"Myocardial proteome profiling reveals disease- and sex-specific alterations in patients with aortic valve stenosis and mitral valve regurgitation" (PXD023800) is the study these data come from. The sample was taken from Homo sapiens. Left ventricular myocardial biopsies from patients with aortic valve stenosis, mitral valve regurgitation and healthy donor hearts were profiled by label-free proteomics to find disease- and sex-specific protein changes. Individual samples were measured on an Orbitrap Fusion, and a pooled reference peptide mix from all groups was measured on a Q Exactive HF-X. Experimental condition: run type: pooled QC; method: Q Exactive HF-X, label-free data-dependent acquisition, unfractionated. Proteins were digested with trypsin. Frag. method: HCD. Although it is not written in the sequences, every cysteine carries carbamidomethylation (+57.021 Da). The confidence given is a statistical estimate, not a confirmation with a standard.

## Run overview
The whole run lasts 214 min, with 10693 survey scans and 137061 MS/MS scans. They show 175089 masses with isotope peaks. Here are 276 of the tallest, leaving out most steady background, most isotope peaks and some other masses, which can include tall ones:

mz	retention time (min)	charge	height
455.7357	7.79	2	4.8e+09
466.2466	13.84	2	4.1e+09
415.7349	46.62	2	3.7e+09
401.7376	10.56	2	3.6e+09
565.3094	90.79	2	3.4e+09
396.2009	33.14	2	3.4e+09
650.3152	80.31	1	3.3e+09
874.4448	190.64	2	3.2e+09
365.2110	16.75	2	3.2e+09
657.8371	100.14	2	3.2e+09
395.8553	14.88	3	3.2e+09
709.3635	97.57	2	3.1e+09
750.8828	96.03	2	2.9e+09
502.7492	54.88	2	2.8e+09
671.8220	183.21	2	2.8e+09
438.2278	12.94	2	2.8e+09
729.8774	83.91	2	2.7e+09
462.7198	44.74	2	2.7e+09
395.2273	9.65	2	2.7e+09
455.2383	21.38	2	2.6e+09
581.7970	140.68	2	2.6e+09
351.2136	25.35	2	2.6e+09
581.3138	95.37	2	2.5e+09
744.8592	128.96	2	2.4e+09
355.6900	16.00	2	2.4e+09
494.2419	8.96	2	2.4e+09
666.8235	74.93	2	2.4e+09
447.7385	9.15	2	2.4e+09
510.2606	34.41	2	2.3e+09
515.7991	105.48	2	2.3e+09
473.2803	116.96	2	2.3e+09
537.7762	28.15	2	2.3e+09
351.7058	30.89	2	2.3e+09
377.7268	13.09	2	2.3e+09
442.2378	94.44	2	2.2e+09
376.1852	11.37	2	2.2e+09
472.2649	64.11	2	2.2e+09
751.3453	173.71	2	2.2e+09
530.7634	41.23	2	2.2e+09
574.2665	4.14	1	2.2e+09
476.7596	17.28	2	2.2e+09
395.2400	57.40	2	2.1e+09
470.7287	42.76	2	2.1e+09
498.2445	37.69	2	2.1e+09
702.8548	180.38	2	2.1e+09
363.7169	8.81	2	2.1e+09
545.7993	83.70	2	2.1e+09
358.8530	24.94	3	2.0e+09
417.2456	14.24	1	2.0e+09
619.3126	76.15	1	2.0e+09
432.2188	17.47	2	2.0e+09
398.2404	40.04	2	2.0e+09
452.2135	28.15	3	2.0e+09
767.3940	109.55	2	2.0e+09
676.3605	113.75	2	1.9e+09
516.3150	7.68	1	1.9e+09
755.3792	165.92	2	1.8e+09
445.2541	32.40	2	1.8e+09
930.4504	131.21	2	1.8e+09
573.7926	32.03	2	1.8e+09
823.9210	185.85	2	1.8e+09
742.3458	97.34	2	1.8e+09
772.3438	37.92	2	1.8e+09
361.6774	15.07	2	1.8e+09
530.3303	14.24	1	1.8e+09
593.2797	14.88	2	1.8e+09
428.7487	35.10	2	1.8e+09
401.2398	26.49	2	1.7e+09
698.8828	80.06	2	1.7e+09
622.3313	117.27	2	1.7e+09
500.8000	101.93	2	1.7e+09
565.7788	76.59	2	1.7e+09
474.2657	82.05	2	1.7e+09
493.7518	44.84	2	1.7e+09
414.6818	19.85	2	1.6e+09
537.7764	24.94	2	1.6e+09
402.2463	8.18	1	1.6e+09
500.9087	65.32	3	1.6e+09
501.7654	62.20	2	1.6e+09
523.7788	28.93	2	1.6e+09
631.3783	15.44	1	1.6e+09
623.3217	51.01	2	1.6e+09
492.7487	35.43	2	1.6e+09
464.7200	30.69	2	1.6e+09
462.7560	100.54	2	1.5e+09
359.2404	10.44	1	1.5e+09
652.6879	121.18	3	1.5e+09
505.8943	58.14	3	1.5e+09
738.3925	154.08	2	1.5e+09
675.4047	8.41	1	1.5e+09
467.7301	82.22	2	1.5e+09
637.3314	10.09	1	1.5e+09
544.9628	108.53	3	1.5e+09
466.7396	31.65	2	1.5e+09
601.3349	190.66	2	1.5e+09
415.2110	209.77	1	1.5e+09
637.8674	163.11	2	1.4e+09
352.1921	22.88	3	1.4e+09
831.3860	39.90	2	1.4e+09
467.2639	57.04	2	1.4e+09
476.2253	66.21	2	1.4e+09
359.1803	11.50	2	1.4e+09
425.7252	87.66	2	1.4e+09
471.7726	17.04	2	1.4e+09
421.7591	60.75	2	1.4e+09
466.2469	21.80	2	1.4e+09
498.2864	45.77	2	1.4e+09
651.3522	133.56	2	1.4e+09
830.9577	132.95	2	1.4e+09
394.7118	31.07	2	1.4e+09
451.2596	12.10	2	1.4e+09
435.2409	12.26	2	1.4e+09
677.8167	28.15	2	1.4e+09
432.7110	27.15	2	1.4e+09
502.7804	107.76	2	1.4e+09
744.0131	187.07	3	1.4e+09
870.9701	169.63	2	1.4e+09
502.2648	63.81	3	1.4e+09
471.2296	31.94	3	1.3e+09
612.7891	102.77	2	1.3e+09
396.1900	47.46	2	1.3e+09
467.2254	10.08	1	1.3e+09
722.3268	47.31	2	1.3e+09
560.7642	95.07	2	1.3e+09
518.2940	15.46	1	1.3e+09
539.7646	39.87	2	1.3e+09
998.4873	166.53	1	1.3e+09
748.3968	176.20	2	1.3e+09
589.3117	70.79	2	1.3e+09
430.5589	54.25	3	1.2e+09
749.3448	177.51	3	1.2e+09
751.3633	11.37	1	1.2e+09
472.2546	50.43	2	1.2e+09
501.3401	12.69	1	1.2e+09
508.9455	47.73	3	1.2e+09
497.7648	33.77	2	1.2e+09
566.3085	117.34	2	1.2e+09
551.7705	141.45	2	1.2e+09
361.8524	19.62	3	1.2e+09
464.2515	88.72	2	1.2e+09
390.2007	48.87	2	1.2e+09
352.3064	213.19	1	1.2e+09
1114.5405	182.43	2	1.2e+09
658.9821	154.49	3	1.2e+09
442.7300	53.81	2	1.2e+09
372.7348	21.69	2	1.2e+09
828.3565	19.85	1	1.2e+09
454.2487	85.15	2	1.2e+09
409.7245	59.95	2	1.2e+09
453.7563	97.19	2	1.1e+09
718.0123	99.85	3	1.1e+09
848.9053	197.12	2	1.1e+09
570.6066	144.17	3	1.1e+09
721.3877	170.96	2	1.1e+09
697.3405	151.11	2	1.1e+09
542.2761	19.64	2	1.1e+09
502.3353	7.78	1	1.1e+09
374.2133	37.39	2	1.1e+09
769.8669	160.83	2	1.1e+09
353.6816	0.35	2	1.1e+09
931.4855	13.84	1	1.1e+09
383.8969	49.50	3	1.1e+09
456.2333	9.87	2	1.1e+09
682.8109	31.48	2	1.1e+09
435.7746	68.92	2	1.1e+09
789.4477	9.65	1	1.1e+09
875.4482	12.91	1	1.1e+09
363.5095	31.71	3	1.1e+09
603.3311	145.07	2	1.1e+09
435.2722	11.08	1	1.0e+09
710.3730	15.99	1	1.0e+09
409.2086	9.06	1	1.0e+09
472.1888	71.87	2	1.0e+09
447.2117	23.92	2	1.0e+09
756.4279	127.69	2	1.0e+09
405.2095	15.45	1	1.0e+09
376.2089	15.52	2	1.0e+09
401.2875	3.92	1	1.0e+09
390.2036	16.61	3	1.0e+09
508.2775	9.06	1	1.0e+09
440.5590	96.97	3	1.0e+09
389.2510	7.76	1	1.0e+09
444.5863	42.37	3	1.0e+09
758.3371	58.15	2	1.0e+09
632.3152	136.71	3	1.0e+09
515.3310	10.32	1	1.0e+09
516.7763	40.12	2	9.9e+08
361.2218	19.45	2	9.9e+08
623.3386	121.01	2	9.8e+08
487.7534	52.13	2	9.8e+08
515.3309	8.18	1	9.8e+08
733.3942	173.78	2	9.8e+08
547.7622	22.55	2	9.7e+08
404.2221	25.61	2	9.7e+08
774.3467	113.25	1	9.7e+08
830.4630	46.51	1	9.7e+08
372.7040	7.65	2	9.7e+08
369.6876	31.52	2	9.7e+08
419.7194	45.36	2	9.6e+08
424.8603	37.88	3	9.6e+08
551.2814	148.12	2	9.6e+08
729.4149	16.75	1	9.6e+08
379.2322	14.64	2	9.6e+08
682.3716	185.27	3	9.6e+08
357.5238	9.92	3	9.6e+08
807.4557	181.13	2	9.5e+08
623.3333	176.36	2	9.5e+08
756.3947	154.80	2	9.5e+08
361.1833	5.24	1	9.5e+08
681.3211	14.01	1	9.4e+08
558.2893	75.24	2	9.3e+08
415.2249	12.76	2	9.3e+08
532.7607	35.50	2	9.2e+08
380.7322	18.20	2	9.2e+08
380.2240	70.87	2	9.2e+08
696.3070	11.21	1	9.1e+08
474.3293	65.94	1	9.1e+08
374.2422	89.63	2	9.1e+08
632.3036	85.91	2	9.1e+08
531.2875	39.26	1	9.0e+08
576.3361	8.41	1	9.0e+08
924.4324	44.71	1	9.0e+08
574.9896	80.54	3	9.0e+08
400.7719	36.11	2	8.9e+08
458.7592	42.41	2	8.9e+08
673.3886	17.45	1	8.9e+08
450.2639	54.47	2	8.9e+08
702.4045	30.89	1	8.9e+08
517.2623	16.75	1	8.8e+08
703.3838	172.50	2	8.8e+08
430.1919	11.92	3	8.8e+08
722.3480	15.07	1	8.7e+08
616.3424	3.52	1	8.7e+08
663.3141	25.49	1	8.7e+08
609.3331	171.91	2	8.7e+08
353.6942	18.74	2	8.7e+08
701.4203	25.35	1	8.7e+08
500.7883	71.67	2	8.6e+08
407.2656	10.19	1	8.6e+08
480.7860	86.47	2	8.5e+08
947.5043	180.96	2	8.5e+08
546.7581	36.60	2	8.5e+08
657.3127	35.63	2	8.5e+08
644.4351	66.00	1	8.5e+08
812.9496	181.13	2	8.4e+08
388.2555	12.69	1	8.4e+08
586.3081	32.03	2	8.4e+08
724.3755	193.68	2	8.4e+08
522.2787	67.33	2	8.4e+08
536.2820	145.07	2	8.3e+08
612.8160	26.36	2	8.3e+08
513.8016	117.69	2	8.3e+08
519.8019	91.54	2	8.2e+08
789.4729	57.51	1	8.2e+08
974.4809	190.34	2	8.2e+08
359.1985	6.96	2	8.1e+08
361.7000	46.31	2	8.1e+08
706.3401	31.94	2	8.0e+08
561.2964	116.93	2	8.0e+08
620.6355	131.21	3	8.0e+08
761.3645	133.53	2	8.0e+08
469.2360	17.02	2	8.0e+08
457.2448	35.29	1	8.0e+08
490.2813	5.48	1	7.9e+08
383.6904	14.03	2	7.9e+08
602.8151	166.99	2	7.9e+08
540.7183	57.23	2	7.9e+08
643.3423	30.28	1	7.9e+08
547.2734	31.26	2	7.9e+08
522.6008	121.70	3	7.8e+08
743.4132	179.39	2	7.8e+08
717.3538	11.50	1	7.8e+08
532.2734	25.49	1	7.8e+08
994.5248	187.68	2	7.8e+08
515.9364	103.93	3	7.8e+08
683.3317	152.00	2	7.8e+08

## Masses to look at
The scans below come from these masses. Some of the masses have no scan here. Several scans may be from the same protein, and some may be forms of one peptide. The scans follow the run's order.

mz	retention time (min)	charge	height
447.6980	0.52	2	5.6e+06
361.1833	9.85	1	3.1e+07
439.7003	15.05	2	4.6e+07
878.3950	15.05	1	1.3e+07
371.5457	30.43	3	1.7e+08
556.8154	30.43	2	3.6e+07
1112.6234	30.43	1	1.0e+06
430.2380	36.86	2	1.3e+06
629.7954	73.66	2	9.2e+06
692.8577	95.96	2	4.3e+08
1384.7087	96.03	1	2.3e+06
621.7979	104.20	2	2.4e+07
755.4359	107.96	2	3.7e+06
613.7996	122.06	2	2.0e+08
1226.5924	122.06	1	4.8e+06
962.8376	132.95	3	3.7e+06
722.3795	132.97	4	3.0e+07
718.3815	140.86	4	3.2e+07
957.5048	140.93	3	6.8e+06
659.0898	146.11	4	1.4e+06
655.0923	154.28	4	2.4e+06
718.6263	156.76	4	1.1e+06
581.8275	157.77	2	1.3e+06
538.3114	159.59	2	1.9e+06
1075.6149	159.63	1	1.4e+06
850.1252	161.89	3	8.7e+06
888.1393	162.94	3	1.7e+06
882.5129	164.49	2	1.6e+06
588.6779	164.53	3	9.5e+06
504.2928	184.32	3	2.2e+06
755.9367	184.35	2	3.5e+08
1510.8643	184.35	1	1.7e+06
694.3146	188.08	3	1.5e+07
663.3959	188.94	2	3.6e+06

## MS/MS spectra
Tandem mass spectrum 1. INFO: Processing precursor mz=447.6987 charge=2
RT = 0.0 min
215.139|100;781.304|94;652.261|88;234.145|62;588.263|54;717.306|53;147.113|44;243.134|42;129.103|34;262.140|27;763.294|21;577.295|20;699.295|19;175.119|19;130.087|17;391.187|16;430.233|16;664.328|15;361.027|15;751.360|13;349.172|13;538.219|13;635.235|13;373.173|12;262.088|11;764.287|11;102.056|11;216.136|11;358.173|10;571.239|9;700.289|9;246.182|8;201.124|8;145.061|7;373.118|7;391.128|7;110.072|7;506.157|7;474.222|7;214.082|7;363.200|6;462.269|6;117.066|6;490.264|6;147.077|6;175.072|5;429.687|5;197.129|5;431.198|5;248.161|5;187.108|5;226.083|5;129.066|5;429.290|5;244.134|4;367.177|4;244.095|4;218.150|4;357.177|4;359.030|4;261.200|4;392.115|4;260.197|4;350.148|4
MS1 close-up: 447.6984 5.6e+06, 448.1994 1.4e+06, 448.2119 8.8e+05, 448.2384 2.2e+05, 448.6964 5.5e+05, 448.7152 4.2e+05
Peptide call: IENM(+15.99)EDK
ID confidence: 0.99
Interpreted peaks:
mz,ion
102.056,immonium E
129.103,y1-H2O
130.087,y1-NH3
147.113,y1
215.139,a2
226.083,int(EN-H2O)
243.134,b2
244.095,int(EN)
262.088,int(NM(+15.99))
262.140,y2
357.177,b3
373.118,int(ENM(+15.99)-H2O)
373.173,y3-H2O
391.128,int(ENM(+15.99))
391.187,y3
392.115,int(M(+15.99)ED)
474.222,y4-CH4SO
506.157,int(NM(+15.99)ED)
538.219,y4
588.263,y5-CH4SO
635.235,y5-NH3
652.261,y5
717.306,y6-CH4SO
763.294,y6-H2O
781.304,y6

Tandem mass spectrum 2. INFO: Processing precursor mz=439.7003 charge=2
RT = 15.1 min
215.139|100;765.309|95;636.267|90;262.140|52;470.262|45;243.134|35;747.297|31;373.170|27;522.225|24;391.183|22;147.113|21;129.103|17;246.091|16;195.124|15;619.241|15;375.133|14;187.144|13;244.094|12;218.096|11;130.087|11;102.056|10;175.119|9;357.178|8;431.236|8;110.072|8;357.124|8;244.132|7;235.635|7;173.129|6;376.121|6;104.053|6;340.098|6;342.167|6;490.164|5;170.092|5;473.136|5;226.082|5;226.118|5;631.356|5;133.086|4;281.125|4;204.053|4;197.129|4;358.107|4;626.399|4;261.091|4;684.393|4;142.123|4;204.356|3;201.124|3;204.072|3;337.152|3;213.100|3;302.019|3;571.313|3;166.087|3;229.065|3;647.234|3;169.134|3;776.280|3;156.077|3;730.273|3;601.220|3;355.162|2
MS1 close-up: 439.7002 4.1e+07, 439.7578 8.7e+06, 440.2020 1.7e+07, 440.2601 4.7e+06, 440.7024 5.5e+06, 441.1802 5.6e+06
Against scan 1, the neutral mass is about 16.00 Da lighter. Recurring here: that scan's b2, b3, y1, y2 and y3. Moved by the same mass: scan 1's y4 to 522.225, y5 to 636.267, y6 to 765.309.
Peptide call: IENMEDK
ID confidence: 0.99
Interpreted peaks:
mz,ion
102.056,immonium E
104.053,immonium M
129.103,y1-H2O
130.087,y1-NH3
147.113,y1
215.139,a2
218.096,int(NM-CO)
226.082,int(EN-H2O)
243.134,b2
244.094,int(EN)
244.132,y2-H2O
246.091,int(NM)
261.091,int(ME)
262.140,y2
357.124,int(ENM-H2O)
357.178,b3
358.107,int(MED-H2O)
373.170,y3-H2O
375.133,int(ENM)
376.121,int(MED)
391.183,y3
490.164,int(NMED)
522.225,y4
619.241,y5-NH3
636.267,y5
747.297,y6-H2O
765.309,y6

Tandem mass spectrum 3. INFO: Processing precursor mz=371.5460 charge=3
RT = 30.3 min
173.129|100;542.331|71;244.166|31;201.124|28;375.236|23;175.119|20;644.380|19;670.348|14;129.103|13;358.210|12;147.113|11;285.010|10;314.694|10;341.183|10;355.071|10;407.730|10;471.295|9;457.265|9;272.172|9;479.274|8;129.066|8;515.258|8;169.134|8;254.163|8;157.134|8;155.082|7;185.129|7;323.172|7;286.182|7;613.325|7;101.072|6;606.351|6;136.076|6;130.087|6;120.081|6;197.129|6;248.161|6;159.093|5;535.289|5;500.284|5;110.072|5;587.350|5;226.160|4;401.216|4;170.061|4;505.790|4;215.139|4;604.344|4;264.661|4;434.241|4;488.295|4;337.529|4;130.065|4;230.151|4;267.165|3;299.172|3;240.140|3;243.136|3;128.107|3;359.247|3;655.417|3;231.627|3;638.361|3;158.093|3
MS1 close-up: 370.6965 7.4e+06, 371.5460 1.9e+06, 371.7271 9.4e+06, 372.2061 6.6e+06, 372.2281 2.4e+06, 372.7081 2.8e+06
Peptide call: PRPQVTWTK
ID confidence: 0.90
Interpreted peaks:
mz,ion
101.072,immonium Q
129.103,y1-H2O
130.087,y1-NH3
147.113,y1
159.093,immonium W
230.151,y2-H2O
231.627,b4-NH3²⁺
240.140,b4²⁺
248.161,y2
254.163,b2
434.241,y3
479.274,b4
535.289,y4

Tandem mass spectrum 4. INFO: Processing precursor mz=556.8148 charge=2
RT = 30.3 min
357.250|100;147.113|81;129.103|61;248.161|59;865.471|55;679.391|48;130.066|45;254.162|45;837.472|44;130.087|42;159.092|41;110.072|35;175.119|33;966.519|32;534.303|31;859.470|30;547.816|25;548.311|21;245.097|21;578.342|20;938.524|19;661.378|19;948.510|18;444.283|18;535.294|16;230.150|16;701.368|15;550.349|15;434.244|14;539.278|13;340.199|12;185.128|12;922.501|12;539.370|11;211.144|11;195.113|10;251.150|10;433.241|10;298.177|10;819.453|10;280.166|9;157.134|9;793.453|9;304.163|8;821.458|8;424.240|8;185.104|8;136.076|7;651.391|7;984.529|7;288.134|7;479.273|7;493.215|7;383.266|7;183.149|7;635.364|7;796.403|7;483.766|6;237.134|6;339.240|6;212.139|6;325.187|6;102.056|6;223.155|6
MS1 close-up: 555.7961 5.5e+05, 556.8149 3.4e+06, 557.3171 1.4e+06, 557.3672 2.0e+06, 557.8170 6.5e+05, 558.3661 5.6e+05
The same neutral mass as scan 3, at another charge and at about the same time. Shared peaks include scan 3's b2, b4, y1, y2, y3 and y4.
Peptide call: PRPQVTWTK
ID confidence: 0.99
Interpreted peaks:
mz,ion
129.103,y1-H2O
130.087,y1-NH3
147.113,y1
159.092,immonium W
230.150,y2-H2O
237.134,b2-NH3
248.161,y2
254.162,b2
288.134,int(TW)
325.187,int(PQV)
340.199,b6²⁺
433.241,b7²⁺
434.244,y3
479.273,b4
483.766,b8²⁺
535.294,y4
547.816,precursor-H2O²⁺
550.349,a5
578.342,b5
651.391,a6
661.378,b6-H2O
679.391,b6
837.472,a7
859.470,y7
865.471,b7
938.524,a8
948.510,b8-H2O
966.519,b8

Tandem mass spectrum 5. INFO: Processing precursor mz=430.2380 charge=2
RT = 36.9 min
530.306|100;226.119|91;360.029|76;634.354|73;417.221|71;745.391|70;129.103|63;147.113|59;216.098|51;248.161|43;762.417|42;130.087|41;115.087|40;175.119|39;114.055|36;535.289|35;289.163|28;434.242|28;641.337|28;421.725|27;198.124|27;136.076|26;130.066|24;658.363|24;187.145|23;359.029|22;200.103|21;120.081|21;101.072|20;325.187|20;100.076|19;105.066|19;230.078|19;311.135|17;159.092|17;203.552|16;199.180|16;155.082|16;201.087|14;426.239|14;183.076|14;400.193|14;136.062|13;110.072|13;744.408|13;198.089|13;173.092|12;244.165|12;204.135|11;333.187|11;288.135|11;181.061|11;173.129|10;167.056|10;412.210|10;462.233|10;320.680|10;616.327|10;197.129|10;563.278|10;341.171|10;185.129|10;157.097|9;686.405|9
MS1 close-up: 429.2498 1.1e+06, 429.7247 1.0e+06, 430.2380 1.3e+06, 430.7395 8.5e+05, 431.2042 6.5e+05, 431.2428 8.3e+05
Relative to scan 4, this peptide measures about 253.15 Da lighter. Shared peaks include that scan's y1, y2, y3 and y4. Moved by the same mass: that scan's b4 to 226.119 (b2 here), b5 to 325.187 (b3 here), b6 to 426.239 (b4 here).
Peptide call: PQVTWTK
ID confidence: 0.99
Interpreted peaks:
mz,ion
101.072,immonium Q
129.103,y1-H2O
130.087,y1-NH3
147.113,y1
159.092,immonium W
198.124,a2
226.119,b2
248.161,y2
325.187,b3
421.725,precursor-NH3²⁺
426.239,b4
434.242,y3
535.289,y4
634.354,y5
744.408,y6-H2O
745.391,y6-NH3
762.417,y6

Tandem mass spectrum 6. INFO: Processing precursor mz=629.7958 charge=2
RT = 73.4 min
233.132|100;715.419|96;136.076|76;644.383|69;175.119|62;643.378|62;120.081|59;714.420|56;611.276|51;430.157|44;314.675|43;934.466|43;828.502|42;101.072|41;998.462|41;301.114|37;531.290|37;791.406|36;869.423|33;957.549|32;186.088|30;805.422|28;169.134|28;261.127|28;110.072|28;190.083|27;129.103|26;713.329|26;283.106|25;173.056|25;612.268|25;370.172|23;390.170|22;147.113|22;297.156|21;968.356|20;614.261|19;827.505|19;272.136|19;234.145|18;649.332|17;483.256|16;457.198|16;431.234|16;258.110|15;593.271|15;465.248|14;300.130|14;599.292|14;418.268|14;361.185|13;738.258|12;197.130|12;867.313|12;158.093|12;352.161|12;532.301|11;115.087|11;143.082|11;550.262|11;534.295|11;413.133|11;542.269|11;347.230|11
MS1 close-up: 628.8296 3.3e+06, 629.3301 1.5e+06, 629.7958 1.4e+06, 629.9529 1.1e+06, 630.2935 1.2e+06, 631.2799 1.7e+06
Peptide call: M(+15.99)IEGVVYEM(+15.99)R
ID confidence: 0.99
Interpreted peaks:
mz,ion
136.076,immonium Y
158.093,y1-NH3
175.119,y1
197.130,b2-CH4SO
233.132,a2
261.127,b2
390.170,b3
550.262,y4-CH4SO
614.261,y4
649.332,y5-CH4SO
713.329,y5
805.422,y7-CH4SO
869.423,y7
934.466,y8-CH4SO
998.462,y8

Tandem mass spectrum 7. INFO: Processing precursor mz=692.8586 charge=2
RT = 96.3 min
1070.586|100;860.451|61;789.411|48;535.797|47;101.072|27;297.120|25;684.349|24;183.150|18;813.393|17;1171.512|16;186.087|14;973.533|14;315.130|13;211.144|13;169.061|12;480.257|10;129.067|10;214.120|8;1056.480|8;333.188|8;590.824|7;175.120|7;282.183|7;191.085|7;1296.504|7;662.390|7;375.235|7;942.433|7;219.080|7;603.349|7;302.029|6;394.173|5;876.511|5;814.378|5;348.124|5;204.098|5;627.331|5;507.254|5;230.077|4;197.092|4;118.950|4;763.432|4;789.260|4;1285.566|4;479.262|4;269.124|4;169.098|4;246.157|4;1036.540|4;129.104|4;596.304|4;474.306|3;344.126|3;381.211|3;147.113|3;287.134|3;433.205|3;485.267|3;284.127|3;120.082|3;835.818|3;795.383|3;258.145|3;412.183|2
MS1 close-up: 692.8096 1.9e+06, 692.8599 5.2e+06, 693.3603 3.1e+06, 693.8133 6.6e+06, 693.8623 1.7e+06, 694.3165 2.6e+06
Peptide call: EGQPLAGEEVSIR
ID confidence: 0.99
Interpreted peaks:
mz,ion
101.072,immonium Q
129.067,int(AG)
169.061,b2-H2O
175.120,y1
183.150,int(PL-CO)
186.087,int(GQ)
211.144,int(PL)
282.183,int(PLA)
287.134,a3
297.120,b3-H2O
315.130,b3
375.235,y3
394.173,b4-H2O
412.183,b4
474.306,y4
507.254,b5-H2O
535.797,y10²⁺
590.824,y11-H2O²⁺
596.304,b6
603.349,y5
684.349,precursor-NH3²⁺
789.411,y7
860.451,y8
973.533,y9
1070.586,y10

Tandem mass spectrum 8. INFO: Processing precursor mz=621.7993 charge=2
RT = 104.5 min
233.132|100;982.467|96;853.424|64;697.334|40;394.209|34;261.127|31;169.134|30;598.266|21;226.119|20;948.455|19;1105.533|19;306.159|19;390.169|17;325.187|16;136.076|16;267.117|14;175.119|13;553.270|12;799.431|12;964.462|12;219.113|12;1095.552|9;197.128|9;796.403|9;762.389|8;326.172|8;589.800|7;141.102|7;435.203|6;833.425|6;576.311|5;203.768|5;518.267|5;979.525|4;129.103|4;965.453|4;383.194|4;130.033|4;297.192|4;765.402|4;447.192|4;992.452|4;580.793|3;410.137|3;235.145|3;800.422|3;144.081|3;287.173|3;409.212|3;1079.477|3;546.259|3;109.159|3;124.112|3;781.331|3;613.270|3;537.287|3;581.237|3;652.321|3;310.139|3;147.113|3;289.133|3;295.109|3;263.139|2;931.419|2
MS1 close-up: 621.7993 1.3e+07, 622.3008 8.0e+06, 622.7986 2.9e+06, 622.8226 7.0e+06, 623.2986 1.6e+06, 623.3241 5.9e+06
Against scan 6, the neutral mass is about 15.99 Da lighter. Shared peaks include that scan's b2, b3 and y1. Moved by the same mass: scan 6's y4 to 598.266, y5 to 697.334, y7 to 853.424, y8 to 982.467.
Peptide call: M(+15.99)IEGVVYEMR
ID confidence: 0.99
Interpreted peaks:
mz,ion
136.076,immonium Y
175.119,y1
197.128,b2-CH4SO
233.132,a2
235.145,int(VY-CO)
261.127,b2
263.139,int(VY)
289.133,y2-NH3
306.159,y2
326.172,b3-CH4SO
383.194,b4-CH4SO
390.169,b3
435.203,y3
447.192,b4
518.267,a5
546.259,b5
581.237,y4-NH3
589.800,precursor-CH4SO²⁺
598.266,y4
697.334,y5
796.403,y6
853.424,y7
964.462,y8-H2O
982.467,y8
1095.552,y9

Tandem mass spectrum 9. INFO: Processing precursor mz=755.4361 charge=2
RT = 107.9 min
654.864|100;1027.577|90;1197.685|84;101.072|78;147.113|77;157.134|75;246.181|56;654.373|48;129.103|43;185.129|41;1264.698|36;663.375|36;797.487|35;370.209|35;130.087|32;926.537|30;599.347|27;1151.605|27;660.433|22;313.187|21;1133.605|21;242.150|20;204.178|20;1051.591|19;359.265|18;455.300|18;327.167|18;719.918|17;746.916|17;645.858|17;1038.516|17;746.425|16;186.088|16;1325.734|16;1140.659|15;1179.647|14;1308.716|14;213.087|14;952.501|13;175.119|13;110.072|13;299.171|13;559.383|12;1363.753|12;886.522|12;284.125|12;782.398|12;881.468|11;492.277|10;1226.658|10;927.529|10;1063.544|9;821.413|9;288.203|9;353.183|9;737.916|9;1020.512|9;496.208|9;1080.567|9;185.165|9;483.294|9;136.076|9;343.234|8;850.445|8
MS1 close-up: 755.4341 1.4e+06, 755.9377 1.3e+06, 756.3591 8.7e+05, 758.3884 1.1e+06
Peptide call: ALQGLTEHTSILVK
ID confidence: 0.99
Interpreted peaks:
mz,ion
101.072,immonium Q
110.072,immonium H
129.103,y1-H2O
130.087,y1-NH3
147.113,y1
157.134,a2
185.129,b2
186.088,int(QG)
242.150,int(LQ)
246.181,y2
299.171,int(LQG)
313.187,b3
353.183,b4-NH3
359.265,y3
370.209,b4
455.300,a5
483.294,b5
559.383,y5
599.347,y11²⁺
654.373,y12-H2O²⁺
654.864,y12-NH3²⁺
660.433,y6
663.375,y12²⁺
719.918,y13²⁺
746.425,precursor-H2O²⁺
746.916,precursor-NH3²⁺
797.487,y7
850.445,b8
926.537,y8
1020.512,b10-H2O
1027.577,y9
1038.516,b10
1133.605,b11-H2O
1140.659,y10
1151.605,b11
1197.685,y11
1264.698,b12
1308.716,y12-NH3
1325.734,y12
1363.753,b13

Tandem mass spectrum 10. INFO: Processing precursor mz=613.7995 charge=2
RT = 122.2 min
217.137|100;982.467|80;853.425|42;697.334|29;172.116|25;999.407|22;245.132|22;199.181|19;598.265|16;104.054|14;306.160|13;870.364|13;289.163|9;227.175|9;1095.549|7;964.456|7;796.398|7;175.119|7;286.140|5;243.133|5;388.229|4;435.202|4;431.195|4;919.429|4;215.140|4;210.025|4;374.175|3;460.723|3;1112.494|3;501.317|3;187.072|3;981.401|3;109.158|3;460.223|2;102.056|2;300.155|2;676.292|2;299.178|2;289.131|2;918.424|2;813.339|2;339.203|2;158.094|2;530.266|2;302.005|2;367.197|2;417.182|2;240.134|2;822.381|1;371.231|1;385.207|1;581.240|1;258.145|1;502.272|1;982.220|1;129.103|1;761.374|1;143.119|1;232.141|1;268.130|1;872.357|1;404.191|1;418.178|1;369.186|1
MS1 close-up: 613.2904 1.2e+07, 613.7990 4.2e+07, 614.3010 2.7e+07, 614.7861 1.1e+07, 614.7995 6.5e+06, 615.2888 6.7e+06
Against scan 8, this peptide measures about 16.00 Da lighter. Recurring here: scan 8's y2, y3, y4, y5, y6, y7, y8 and y9. Moved by the same mass: scan 8's b2 to 245.132, b3 to 374.175, b4 to 431.195, b5 to 530.266.
Peptide call: MIEGVVYEMR
ID confidence: 0.99
Interpreted peaks:
mz,ion
102.056,immonium E
104.054,immonium M
158.094,y1-NH3
175.119,y1
187.072,int(EG)
215.140,int(IE-CO)
217.137,a2
243.133,int(IE)
245.132,b2
268.130,int(EGV-H2O)
286.140,int(EGV)
289.131,y2-NH3
300.155,int(IEG)
306.160,y2
374.175,b3
385.207,int(EGVV)
418.178,y3-NH3
431.195,b4
435.202,y3
502.272,a5
530.266,b5
581.240,y4-NH3
598.265,y4
697.334,y5
796.398,y6
853.425,y7
964.456,y8-H2O
982.467,y8
1095.549,y9

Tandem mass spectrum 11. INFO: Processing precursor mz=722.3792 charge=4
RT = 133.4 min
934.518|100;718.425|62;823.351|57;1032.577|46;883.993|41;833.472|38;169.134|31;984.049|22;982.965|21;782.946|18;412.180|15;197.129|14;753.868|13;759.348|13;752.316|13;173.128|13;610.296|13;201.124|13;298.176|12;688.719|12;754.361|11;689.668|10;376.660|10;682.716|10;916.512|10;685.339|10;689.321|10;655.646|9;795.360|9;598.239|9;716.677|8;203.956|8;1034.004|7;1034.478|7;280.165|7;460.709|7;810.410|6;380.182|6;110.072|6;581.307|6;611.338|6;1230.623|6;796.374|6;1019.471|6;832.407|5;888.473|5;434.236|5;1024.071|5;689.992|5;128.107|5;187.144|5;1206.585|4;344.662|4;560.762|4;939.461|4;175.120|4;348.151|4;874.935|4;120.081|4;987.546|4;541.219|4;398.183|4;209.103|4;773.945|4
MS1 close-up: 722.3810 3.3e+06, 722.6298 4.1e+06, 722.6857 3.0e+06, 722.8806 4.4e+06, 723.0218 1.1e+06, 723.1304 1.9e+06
Peptide call: AHNM(+15.99)AGPGAPVTTTEPVTVQEILQRPR
ID confidence: 0.99
Interpreted peaks:
mz,ion
110.072,immonium H
169.134,int(PV-CO)
173.128,int(VT-CO)
175.120,y1
197.129,int(PV)
201.124,int(VT)
209.103,b2
280.165,int(PVT-H2O)
298.176,int(PVT)
348.151,b7²⁺
376.660,b8²⁺
412.180,b9²⁺
460.709,b10²⁺
541.219,b5
560.762,b12²⁺
598.239,b6
688.719,y18³⁺
718.425,y12²⁺
752.316,b8
773.945,y13-H2O²⁺
782.946,y13²⁺
795.360,a9
823.351,b9
833.472,y14²⁺
883.993,y15²⁺
934.518,y16²⁺
984.049,y17²⁺
1019.471,b11
1024.071,y18-NH3²⁺
1032.577,y18²⁺

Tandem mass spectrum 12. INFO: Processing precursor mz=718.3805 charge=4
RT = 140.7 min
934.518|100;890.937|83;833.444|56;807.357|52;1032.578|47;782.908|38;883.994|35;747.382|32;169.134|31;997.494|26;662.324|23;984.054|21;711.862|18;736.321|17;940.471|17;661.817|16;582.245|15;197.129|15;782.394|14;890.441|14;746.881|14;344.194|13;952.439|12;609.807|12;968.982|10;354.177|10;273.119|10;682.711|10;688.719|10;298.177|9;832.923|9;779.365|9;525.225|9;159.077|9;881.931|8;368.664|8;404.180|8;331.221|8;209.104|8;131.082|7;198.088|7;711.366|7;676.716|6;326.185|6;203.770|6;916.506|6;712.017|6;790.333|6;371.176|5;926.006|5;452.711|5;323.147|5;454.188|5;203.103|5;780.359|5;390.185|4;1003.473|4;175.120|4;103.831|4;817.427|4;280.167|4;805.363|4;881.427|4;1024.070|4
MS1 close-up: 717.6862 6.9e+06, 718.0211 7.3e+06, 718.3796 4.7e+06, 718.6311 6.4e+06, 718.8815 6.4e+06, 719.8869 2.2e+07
Against scan 11, this peptide measures about 15.99 Da lighter. Shared peaks include that scan's b2, y1, y15²⁺, y16²⁺, y17²⁺, y18²⁺ and y18³⁺. Moved by the same mass, divided by the ion's charge: scan 11's b5 to 525.225, b6 to 582.245, b8 to 736.321, b8²⁺ to 368.664, b9 to 807.357.
Peptide call: AHNMAGPGAPVTTTEPVTVQEILQRPR
ID confidence: 0.90
Interpreted peaks:
mz,ion
175.120,y1
209.104,b2
280.167,int(PVT-H2O)
298.177,int(PVT)
323.147,b3
368.664,b8²⁺
404.180,b9²⁺
452.711,b10²⁺
454.188,b4
525.225,b5
582.245,b6
688.719,y18³⁺
736.321,b8
779.365,a9
790.333,b9-NH3
807.357,b9
883.994,y15²⁺
926.006,y16-NH3²⁺
934.518,y16²⁺
984.054,y17²⁺
1003.473,b11
1024.070,y18-NH3²⁺
1032.578,y18²⁺

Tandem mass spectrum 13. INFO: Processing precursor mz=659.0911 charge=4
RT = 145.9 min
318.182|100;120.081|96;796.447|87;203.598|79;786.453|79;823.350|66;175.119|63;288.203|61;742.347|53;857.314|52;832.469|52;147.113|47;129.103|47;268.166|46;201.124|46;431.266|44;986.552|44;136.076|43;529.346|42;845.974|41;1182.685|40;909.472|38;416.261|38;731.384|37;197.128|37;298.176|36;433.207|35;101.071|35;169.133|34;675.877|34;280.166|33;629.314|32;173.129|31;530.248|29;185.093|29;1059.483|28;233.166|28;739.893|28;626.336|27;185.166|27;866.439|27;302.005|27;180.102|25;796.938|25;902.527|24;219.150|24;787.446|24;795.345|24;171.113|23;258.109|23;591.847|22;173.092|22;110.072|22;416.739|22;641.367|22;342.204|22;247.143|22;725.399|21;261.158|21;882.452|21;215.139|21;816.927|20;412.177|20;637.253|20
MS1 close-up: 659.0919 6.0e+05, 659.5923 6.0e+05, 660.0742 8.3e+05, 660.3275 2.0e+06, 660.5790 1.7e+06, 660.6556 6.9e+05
Compared with scan 11, this peptide measures about 253.15 Da lighter. The peaks in common include scan 11's b9, b9²⁺ and y1. Moved by the same mass, divided by the ion's charge: scan 11's y12²⁺ to 591.847 (y10²⁺ here).
Peptide call: AHNMAGP(+15.99)GAPVTTTEPVTVQEILQR
ID confidence: 0.65
Alternative assignments: AHNM(+15.99)AGPGAPVTTTEPVTVQEILQR (confidence 0.25)
Localization is not certain.
Interpreted peaks, assuming the first:
mz,ion
101.071,immonium Q
110.072,immonium H
175.119,y1
412.177,b9²⁺
416.261,y3
529.346,y4
591.847,y10²⁺
641.367,y5-NH3
786.453,y6
823.350,b9
986.552,y8
1182.685,y10

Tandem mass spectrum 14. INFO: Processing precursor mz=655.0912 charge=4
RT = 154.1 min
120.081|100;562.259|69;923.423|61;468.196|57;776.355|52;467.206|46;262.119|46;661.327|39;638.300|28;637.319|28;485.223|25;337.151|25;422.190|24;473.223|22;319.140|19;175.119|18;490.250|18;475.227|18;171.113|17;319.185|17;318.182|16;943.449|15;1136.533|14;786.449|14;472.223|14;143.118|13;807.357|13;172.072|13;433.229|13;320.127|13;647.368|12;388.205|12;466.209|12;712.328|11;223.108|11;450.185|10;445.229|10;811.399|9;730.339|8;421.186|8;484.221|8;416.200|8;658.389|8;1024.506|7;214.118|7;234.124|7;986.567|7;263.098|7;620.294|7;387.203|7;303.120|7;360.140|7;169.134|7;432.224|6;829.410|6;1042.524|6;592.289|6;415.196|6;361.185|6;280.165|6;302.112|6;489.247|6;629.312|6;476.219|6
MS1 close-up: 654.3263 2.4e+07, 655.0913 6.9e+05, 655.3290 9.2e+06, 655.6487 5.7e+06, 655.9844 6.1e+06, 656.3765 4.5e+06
Peptide call: AHNMAGPGAPVTTTEPVTVQEILQR
ID confidence: 0.60
Interpreted peaks:
mz,ion
175.119,y1
647.368,y11-H2O²⁺
658.389,y5
786.449,y6
807.357,b9
986.567,y8

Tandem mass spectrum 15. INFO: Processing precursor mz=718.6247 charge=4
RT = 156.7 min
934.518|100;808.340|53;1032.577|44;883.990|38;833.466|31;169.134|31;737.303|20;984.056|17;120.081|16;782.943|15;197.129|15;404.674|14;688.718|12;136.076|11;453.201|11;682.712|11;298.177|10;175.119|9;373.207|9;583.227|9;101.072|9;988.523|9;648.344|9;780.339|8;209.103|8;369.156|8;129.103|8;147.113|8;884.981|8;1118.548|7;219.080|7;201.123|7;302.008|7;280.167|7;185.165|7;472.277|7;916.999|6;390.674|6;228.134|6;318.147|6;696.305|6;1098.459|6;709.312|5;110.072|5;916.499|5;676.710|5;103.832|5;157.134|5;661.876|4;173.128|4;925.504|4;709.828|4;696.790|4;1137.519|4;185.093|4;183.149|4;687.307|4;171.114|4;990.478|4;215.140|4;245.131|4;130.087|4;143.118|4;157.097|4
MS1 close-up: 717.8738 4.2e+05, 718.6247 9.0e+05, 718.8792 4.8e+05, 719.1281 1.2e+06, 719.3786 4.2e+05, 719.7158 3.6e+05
Against scan 12, the neutral mass is about 0.98 Da heavier. The peaks in common include scan 12's b2, y1, y15²⁺, y16²⁺, y17²⁺, y18²⁺ and y18³⁺. Shifted by that mass, divided by the ion's charge: scan 12's b6 to 583.227, b8 to 737.303, b8²⁺ to 369.156, b9 to 808.340, b9²⁺ to 404.674.
Peptide call: AHN(+0.98)MAGPGAPVTTTEPVTVQEILQRPR
ID confidence: 0.85
Interpreted peaks:
mz,ion
101.072,immonium Q
110.072,immonium H
169.134,int(PV-CO)
173.128,int(VT-CO)
175.119,y1
197.129,int(PV)
201.123,int(VT)
209.103,b2
228.134,int(VQ)
280.167,int(PVT-H2O)
298.177,int(PVT)
369.156,b8²⁺
404.674,b9²⁺
453.201,b10²⁺
583.227,b6
688.718,y18³⁺
709.312,a8
709.828,b15-H2O²⁺
737.303,b8
782.943,y13²⁺
808.340,b9
833.466,y14²⁺
883.990,y15²⁺
925.504,y16-H2O²⁺
934.518,y16²⁺
984.056,y17²⁺
1032.577,y18²⁺

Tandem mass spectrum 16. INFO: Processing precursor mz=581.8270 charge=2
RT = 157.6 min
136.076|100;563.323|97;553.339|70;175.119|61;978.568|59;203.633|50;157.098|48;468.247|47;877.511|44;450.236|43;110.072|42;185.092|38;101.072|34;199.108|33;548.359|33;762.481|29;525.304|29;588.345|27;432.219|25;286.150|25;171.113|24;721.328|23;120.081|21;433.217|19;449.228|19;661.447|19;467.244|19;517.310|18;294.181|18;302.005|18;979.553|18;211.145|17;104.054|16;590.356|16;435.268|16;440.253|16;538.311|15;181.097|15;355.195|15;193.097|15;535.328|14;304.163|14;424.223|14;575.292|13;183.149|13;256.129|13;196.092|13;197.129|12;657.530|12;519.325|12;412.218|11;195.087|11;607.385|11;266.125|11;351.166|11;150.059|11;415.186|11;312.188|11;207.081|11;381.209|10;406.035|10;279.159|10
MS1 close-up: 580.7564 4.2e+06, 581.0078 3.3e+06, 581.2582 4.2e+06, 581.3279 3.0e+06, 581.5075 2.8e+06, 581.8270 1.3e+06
Peptide call: SPTDTILFIR
ID confidence: 0.99
Interpreted peaks:
mz,ion
120.081,immonium F
157.098,a2
175.119,y1
185.092,b2
435.268,y3
538.311,y9²⁺
548.359,y4
661.447,y5
762.481,y6
877.511,y7
978.568,y8

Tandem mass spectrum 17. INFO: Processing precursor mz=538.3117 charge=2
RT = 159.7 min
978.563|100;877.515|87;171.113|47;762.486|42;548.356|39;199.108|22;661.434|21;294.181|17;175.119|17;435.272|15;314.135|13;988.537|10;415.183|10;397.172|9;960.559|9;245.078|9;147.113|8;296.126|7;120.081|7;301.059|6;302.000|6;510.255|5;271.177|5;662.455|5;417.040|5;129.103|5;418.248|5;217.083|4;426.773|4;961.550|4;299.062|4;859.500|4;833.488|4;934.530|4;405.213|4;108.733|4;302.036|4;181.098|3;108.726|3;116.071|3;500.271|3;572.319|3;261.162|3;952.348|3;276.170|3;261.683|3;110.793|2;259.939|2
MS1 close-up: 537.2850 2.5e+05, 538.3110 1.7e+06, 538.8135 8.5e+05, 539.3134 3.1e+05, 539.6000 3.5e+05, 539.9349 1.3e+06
Against scan 16, the neutral mass is about 87.03 Da lighter. The peaks in common include scan 16's y1, y3, y4, y5, y6, y7 and y8.
Peptide call: PTDTILFIR
ID confidence: 0.99
Interpreted peaks:
mz,ion
120.081,immonium F
171.113,a2
175.119,y1
181.098,b2-H2O
199.108,b2
217.083,int(TD)
261.162,int(LF)
271.177,y2-NH3
296.126,b3-H2O
314.135,b3
397.172,b4-H2O
415.183,b4
418.248,y3-NH3
435.272,y3
510.255,b5-H2O
548.356,y4
661.434,y5
762.486,y6
859.500,y7-H2O
877.515,y7
960.559,y8-H2O
978.563,y8

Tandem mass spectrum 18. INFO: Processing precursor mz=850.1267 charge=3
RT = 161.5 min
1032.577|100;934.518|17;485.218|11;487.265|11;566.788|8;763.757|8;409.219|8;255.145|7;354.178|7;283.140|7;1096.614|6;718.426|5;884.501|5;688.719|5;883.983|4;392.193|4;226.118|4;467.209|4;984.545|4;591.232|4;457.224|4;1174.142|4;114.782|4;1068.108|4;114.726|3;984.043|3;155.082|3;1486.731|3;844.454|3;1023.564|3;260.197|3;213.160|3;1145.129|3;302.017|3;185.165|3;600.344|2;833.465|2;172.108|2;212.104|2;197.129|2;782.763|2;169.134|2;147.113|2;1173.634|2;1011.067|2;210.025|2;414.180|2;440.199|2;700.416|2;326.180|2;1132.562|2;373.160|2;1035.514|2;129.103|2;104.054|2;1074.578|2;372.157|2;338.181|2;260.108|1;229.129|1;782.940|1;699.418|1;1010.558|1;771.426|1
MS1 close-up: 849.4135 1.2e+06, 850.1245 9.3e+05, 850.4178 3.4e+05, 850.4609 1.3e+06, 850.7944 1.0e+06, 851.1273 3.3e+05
Compared with scan 12, the neutral mass is about 322.13 Da lighter. Shared peaks include that scan's y15²⁺, y16²⁺, y17²⁺ and y18²⁺. Moved by the same mass: that scan's b6 to 260.108 (b3 here), b8 to 414.180 (b5 here), b9 to 485.218 (b6 here).
Peptide call: MAGPGAPVTTTEPVTVQEILQRPR
ID confidence: 0.90
Interpreted peaks:
mz,ion
104.054,immonium M
155.082,int(GP)
169.134,int(PV-CO)
197.129,int(PV)
212.104,int(GPG)
226.118,int(AGP)
255.145,y2-NH3
260.108,b3
283.140,int(AGPG)
414.180,b5
457.224,a6
467.209,b6-H2O
485.218,b6
718.426,y12²⁺
763.757,y21³⁺
782.763,y22³⁺
782.940,y13²⁺
833.465,y14²⁺
844.454,precursor-NH3³⁺
883.983,y15²⁺
934.518,y16²⁺
984.043,y17²⁺
984.545,y17²⁺ isotope
1023.564,y18-H2O²⁺
1032.577,y18²⁺
1068.108,y19²⁺
1096.614,y20²⁺
1145.129,y21²⁺
1173.634,y22²⁺
1174.142,y22²⁺ isotope

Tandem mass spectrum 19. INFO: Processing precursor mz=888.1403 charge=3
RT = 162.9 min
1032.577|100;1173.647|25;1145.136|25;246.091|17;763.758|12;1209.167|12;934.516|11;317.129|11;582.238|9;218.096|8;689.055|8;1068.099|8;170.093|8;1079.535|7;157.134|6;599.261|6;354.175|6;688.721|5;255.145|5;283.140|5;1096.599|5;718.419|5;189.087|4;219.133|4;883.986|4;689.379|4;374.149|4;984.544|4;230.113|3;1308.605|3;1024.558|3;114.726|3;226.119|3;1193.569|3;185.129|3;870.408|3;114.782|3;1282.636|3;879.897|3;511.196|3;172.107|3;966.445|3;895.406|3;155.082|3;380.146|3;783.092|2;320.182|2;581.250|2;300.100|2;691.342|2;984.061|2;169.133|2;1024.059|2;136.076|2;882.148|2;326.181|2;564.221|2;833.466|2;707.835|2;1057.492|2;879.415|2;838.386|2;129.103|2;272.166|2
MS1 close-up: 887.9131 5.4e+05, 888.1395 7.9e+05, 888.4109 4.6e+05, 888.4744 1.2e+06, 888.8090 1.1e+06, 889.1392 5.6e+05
Against scan 18, this peptide measures about 114.04 Da heavier. The peaks in common include that scan's y15²⁺, y16²⁺, y17²⁺, y18²⁺, y19²⁺, y20²⁺, y21²⁺ and y22²⁺. Moved by the same mass: scan 18's b3 to 374.149 (b4 here), b6 to 599.261 (b7 here).
Peptide call: NMAGPGAPVTTTEPVTVQEILQRPR
ID confidence: 0.90
Interpreted peaks:
mz,ion
155.082,int(GP)
218.096,a2
226.119,int(AGP)
246.091,b2
255.145,y2-NH3
283.140,int(AGPG)
300.100,b3-NH3
317.129,b3
374.149,b4
511.196,b6-NH3
581.250,b7-H2O
582.238,b7-NH3
599.261,b7
718.419,y12²⁺
833.466,y14²⁺
879.415,b10-NH3
882.148,precursor-H2O³⁺
883.986,y15²⁺
934.516,y16²⁺
984.061,y17²⁺
1024.059,y18-NH3²⁺
1024.558,y18-NH3²⁺ isotope
1032.577,y18²⁺
1068.099,y19²⁺
1096.599,y20²⁺
1145.136,y21²⁺
1173.647,y22²⁺
1209.167,y23²⁺

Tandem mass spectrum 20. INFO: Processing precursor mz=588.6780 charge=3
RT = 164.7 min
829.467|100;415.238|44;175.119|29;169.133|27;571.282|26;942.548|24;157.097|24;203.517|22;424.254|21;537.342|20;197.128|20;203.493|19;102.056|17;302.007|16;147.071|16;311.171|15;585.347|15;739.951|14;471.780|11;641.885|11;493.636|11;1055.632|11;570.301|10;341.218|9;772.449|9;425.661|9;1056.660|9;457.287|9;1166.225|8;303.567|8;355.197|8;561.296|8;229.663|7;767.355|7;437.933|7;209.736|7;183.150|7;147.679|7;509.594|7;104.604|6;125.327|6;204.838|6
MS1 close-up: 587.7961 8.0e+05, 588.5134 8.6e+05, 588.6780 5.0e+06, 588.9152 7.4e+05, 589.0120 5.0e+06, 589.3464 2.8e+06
Peptide call: VGEPVNLLIPFQGKPR
ID confidence: 0.99
Interpreted peaks:
mz,ion
102.056,immonium E
157.097,b2
169.133,int(PV-CO)
175.119,y1
197.128,int(PV)
311.171,int(PVN)
341.218,int(NLL)
415.238,y7²⁺
424.254,int(PVNL)
457.287,y4
471.780,y8²⁺
493.636,y13³⁺
537.342,int(PVNLL)
585.347,y5
641.885,y11²⁺
739.951,y13²⁺
829.467,y7
942.548,y8
1055.632,y9

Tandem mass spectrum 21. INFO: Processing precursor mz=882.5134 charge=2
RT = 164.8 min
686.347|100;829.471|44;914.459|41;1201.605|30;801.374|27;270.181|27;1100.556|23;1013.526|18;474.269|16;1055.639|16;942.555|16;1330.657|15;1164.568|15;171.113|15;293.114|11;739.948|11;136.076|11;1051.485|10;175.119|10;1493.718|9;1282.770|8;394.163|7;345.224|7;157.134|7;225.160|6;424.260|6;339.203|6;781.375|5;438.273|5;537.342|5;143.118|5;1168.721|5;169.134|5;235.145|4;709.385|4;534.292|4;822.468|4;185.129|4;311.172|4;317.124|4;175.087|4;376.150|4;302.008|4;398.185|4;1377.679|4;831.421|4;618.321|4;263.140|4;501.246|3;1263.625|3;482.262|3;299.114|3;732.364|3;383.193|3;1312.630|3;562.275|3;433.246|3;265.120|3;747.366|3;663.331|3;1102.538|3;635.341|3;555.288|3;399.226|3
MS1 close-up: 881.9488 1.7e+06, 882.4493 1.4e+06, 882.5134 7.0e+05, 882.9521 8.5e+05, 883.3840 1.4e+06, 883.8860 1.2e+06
Same neutral mass as scan 20, at another charge and at about the same time. Recurring here: that scan's y1, y7, y8, y9 and y13²⁺.
Peptide call: VGEPVNLLIPFQGKPR
ID confidence: 0.99
Interpreted peaks:
mz,ion
175.119,y1
383.193,b4
482.262,b5
709.385,b7
739.948,y13²⁺
822.468,b8
829.471,y7
942.555,y8
1055.639,y9
1168.721,y10
1282.770,y11

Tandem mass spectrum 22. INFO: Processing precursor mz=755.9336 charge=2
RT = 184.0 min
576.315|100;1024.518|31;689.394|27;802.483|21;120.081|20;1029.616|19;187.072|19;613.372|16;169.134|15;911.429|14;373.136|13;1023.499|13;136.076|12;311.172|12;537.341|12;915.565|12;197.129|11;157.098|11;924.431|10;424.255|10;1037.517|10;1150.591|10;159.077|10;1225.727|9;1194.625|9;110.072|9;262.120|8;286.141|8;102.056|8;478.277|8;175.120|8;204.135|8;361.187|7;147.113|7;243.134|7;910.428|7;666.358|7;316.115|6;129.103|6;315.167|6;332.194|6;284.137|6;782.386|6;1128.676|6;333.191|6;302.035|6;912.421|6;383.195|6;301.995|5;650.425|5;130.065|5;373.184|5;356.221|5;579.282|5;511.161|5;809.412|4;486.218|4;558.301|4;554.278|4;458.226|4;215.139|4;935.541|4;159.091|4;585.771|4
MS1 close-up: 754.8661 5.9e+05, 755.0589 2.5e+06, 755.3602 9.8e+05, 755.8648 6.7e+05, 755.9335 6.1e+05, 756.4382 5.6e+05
Relative to scan 20, the neutral mass is about 253.16 Da lighter. Shared peaks include that scan's b2. Moved by the same mass, divided by the ion's charge: scan 20's y5 to 332.194 (y3 here), y7 to 576.315 (y5 here), y8 to 689.394 (y6 here), y9 to 802.483 (y7 here), y13²⁺ to 613.372 (y11²⁺ here).
Peptide call: VGEPVNLLIPFQGK
ID confidence: 0.99
Interpreted peaks:
mz,ion
102.056,immonium E
120.081,immonium F
129.103,a2
147.113,y1
157.098,b2
159.077,int(GE-CO)
169.134,int(PV-CO)
187.072,int(GE)
197.129,int(PV)
204.135,y2
286.141,b3
311.172,int(PVN)
315.167,y3-NH3
332.194,y3
383.195,b4
424.255,int(PVNL)
537.341,int(PVNLL)
576.315,y5
579.282,b6-NH3
613.372,y11²⁺
650.425,int(PVNLLI)
689.394,y6
802.483,y7
915.565,y8
935.541,b9
1029.616,y9
1128.676,y10
1225.727,y11

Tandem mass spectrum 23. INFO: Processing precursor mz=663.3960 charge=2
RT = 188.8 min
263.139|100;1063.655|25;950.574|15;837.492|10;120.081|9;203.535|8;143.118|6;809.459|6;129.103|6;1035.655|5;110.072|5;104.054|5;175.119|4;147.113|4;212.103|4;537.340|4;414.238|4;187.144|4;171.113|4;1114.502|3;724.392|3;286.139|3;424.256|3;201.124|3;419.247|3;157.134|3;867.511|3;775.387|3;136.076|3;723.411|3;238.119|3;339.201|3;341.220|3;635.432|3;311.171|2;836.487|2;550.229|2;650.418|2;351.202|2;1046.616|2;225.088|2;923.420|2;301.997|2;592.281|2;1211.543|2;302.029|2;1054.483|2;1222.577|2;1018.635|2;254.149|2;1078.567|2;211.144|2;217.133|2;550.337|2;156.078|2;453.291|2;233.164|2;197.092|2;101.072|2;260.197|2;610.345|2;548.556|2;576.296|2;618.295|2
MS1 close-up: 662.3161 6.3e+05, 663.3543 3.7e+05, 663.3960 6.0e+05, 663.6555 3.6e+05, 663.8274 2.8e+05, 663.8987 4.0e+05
Peptide call: KVGEPVNLLIPF
ID confidence: 0.99
Interpreted peaks:
mz,ion
120.081,immonium F
211.144,b2-NH3
263.139,y2
286.139,int(VGE)
311.171,int(PVN)
341.220,int(NLL)
414.238,b4
419.247,b8²⁺
424.256,int(PVNL)
537.340,int(PVNLL)
610.345,b6
724.392,b7
837.492,b8
950.574,b9
1035.655,a10
1046.616,b10-NH3
1063.655,b10

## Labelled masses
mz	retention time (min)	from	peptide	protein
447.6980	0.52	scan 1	IENM(+15.99)EDK	MYBPC3
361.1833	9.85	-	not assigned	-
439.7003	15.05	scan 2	IENMEDK	MYBPC3
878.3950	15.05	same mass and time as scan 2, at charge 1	IENMEDK	MYBPC3
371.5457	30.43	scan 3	PRPQVTWTK	MYBPC3
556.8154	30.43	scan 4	PRPQVTWTK	MYBPC3
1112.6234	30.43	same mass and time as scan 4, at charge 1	PRPQVTWTK	MYBPC3
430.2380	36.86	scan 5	PQVTWTK	MYBPC3
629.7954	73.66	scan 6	M(+15.99)IEGVVYEM(+15.99)R	MYBPC3
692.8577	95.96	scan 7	EGQPLAGEEVSIR	MYBPC3
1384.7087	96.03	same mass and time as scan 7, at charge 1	EGQPLAGEEVSIR	MYBPC3
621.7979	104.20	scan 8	M(+15.99)IEGVVYEMR	MYBPC3
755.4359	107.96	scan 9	ALQGLTEHTSILVK	MYBPC3
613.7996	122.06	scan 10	MIEGVVYEMR	MYBPC3
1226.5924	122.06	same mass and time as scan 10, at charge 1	MIEGVVYEMR	MYBPC3
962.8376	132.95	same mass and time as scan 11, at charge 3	AHNM(+15.99)AGPGAPVTTTEPVTVQEILQRPR	MYBPC3
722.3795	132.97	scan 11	AHNM(+15.99)AGPGAPVTTTEPVTVQEILQRPR	MYBPC3
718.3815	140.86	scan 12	AHNMAGPGAPVTTTEPVTVQEILQRPR	MYBPC3
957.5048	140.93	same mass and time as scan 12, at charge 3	AHNMAGPGAPVTTTEPVTVQEILQRPR	MYBPC3
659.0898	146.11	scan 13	AHNMAGP(+15.99)GAPVTTTEPVTVQEILQR (site uncertain)	MYBPC3
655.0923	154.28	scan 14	AHNMAGPGAPVTTTEPVTVQEILQR (uncertain)	MYBPC3, if the peptide is right
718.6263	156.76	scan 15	AHN(+0.98)MAGPGAPVTTTEPVTVQEILQRPR	MYBPC3
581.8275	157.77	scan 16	SPTDTILFIR	MYBPC3
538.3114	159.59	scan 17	PTDTILFIR	MYBPC3
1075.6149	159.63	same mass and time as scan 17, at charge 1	PTDTILFIR	MYBPC3
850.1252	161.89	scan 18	MAGPGAPVTTTEPVTVQEILQRPR	MYBPC3
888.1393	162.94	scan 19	NMAGPGAPVTTTEPVTVQEILQRPR	MYBPC3
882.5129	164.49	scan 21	VGEPVNLLIPFQGKPR	MYBPC3
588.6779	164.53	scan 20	VGEPVNLLIPFQGKPR	MYBPC3
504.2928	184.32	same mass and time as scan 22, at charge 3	VGEPVNLLIPFQGK	MYBPC3
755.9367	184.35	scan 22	VGEPVNLLIPFQGK	MYBPC3
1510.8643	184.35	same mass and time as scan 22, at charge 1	VGEPVNLLIPFQGK	MYBPC3
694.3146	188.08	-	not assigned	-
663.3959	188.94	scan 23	KVGEPVNLLIPF	MYBPC3

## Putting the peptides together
- Scans 1, 2, 3, 4, 5, 6, 7, 8, 9, 10, 11, 12, 13, 15, 16, 17, 18, 19, 20, 21, 22 and 23: 15 peptides of Myosin-binding protein C, cardiac-type (MYBPC3, Q14896). These scans cover residues 836-845, 919-932, 946-972, 986-1022, 1024-1033 and 1049-1055 of its 1274 residues. Scan 14 may belong here too.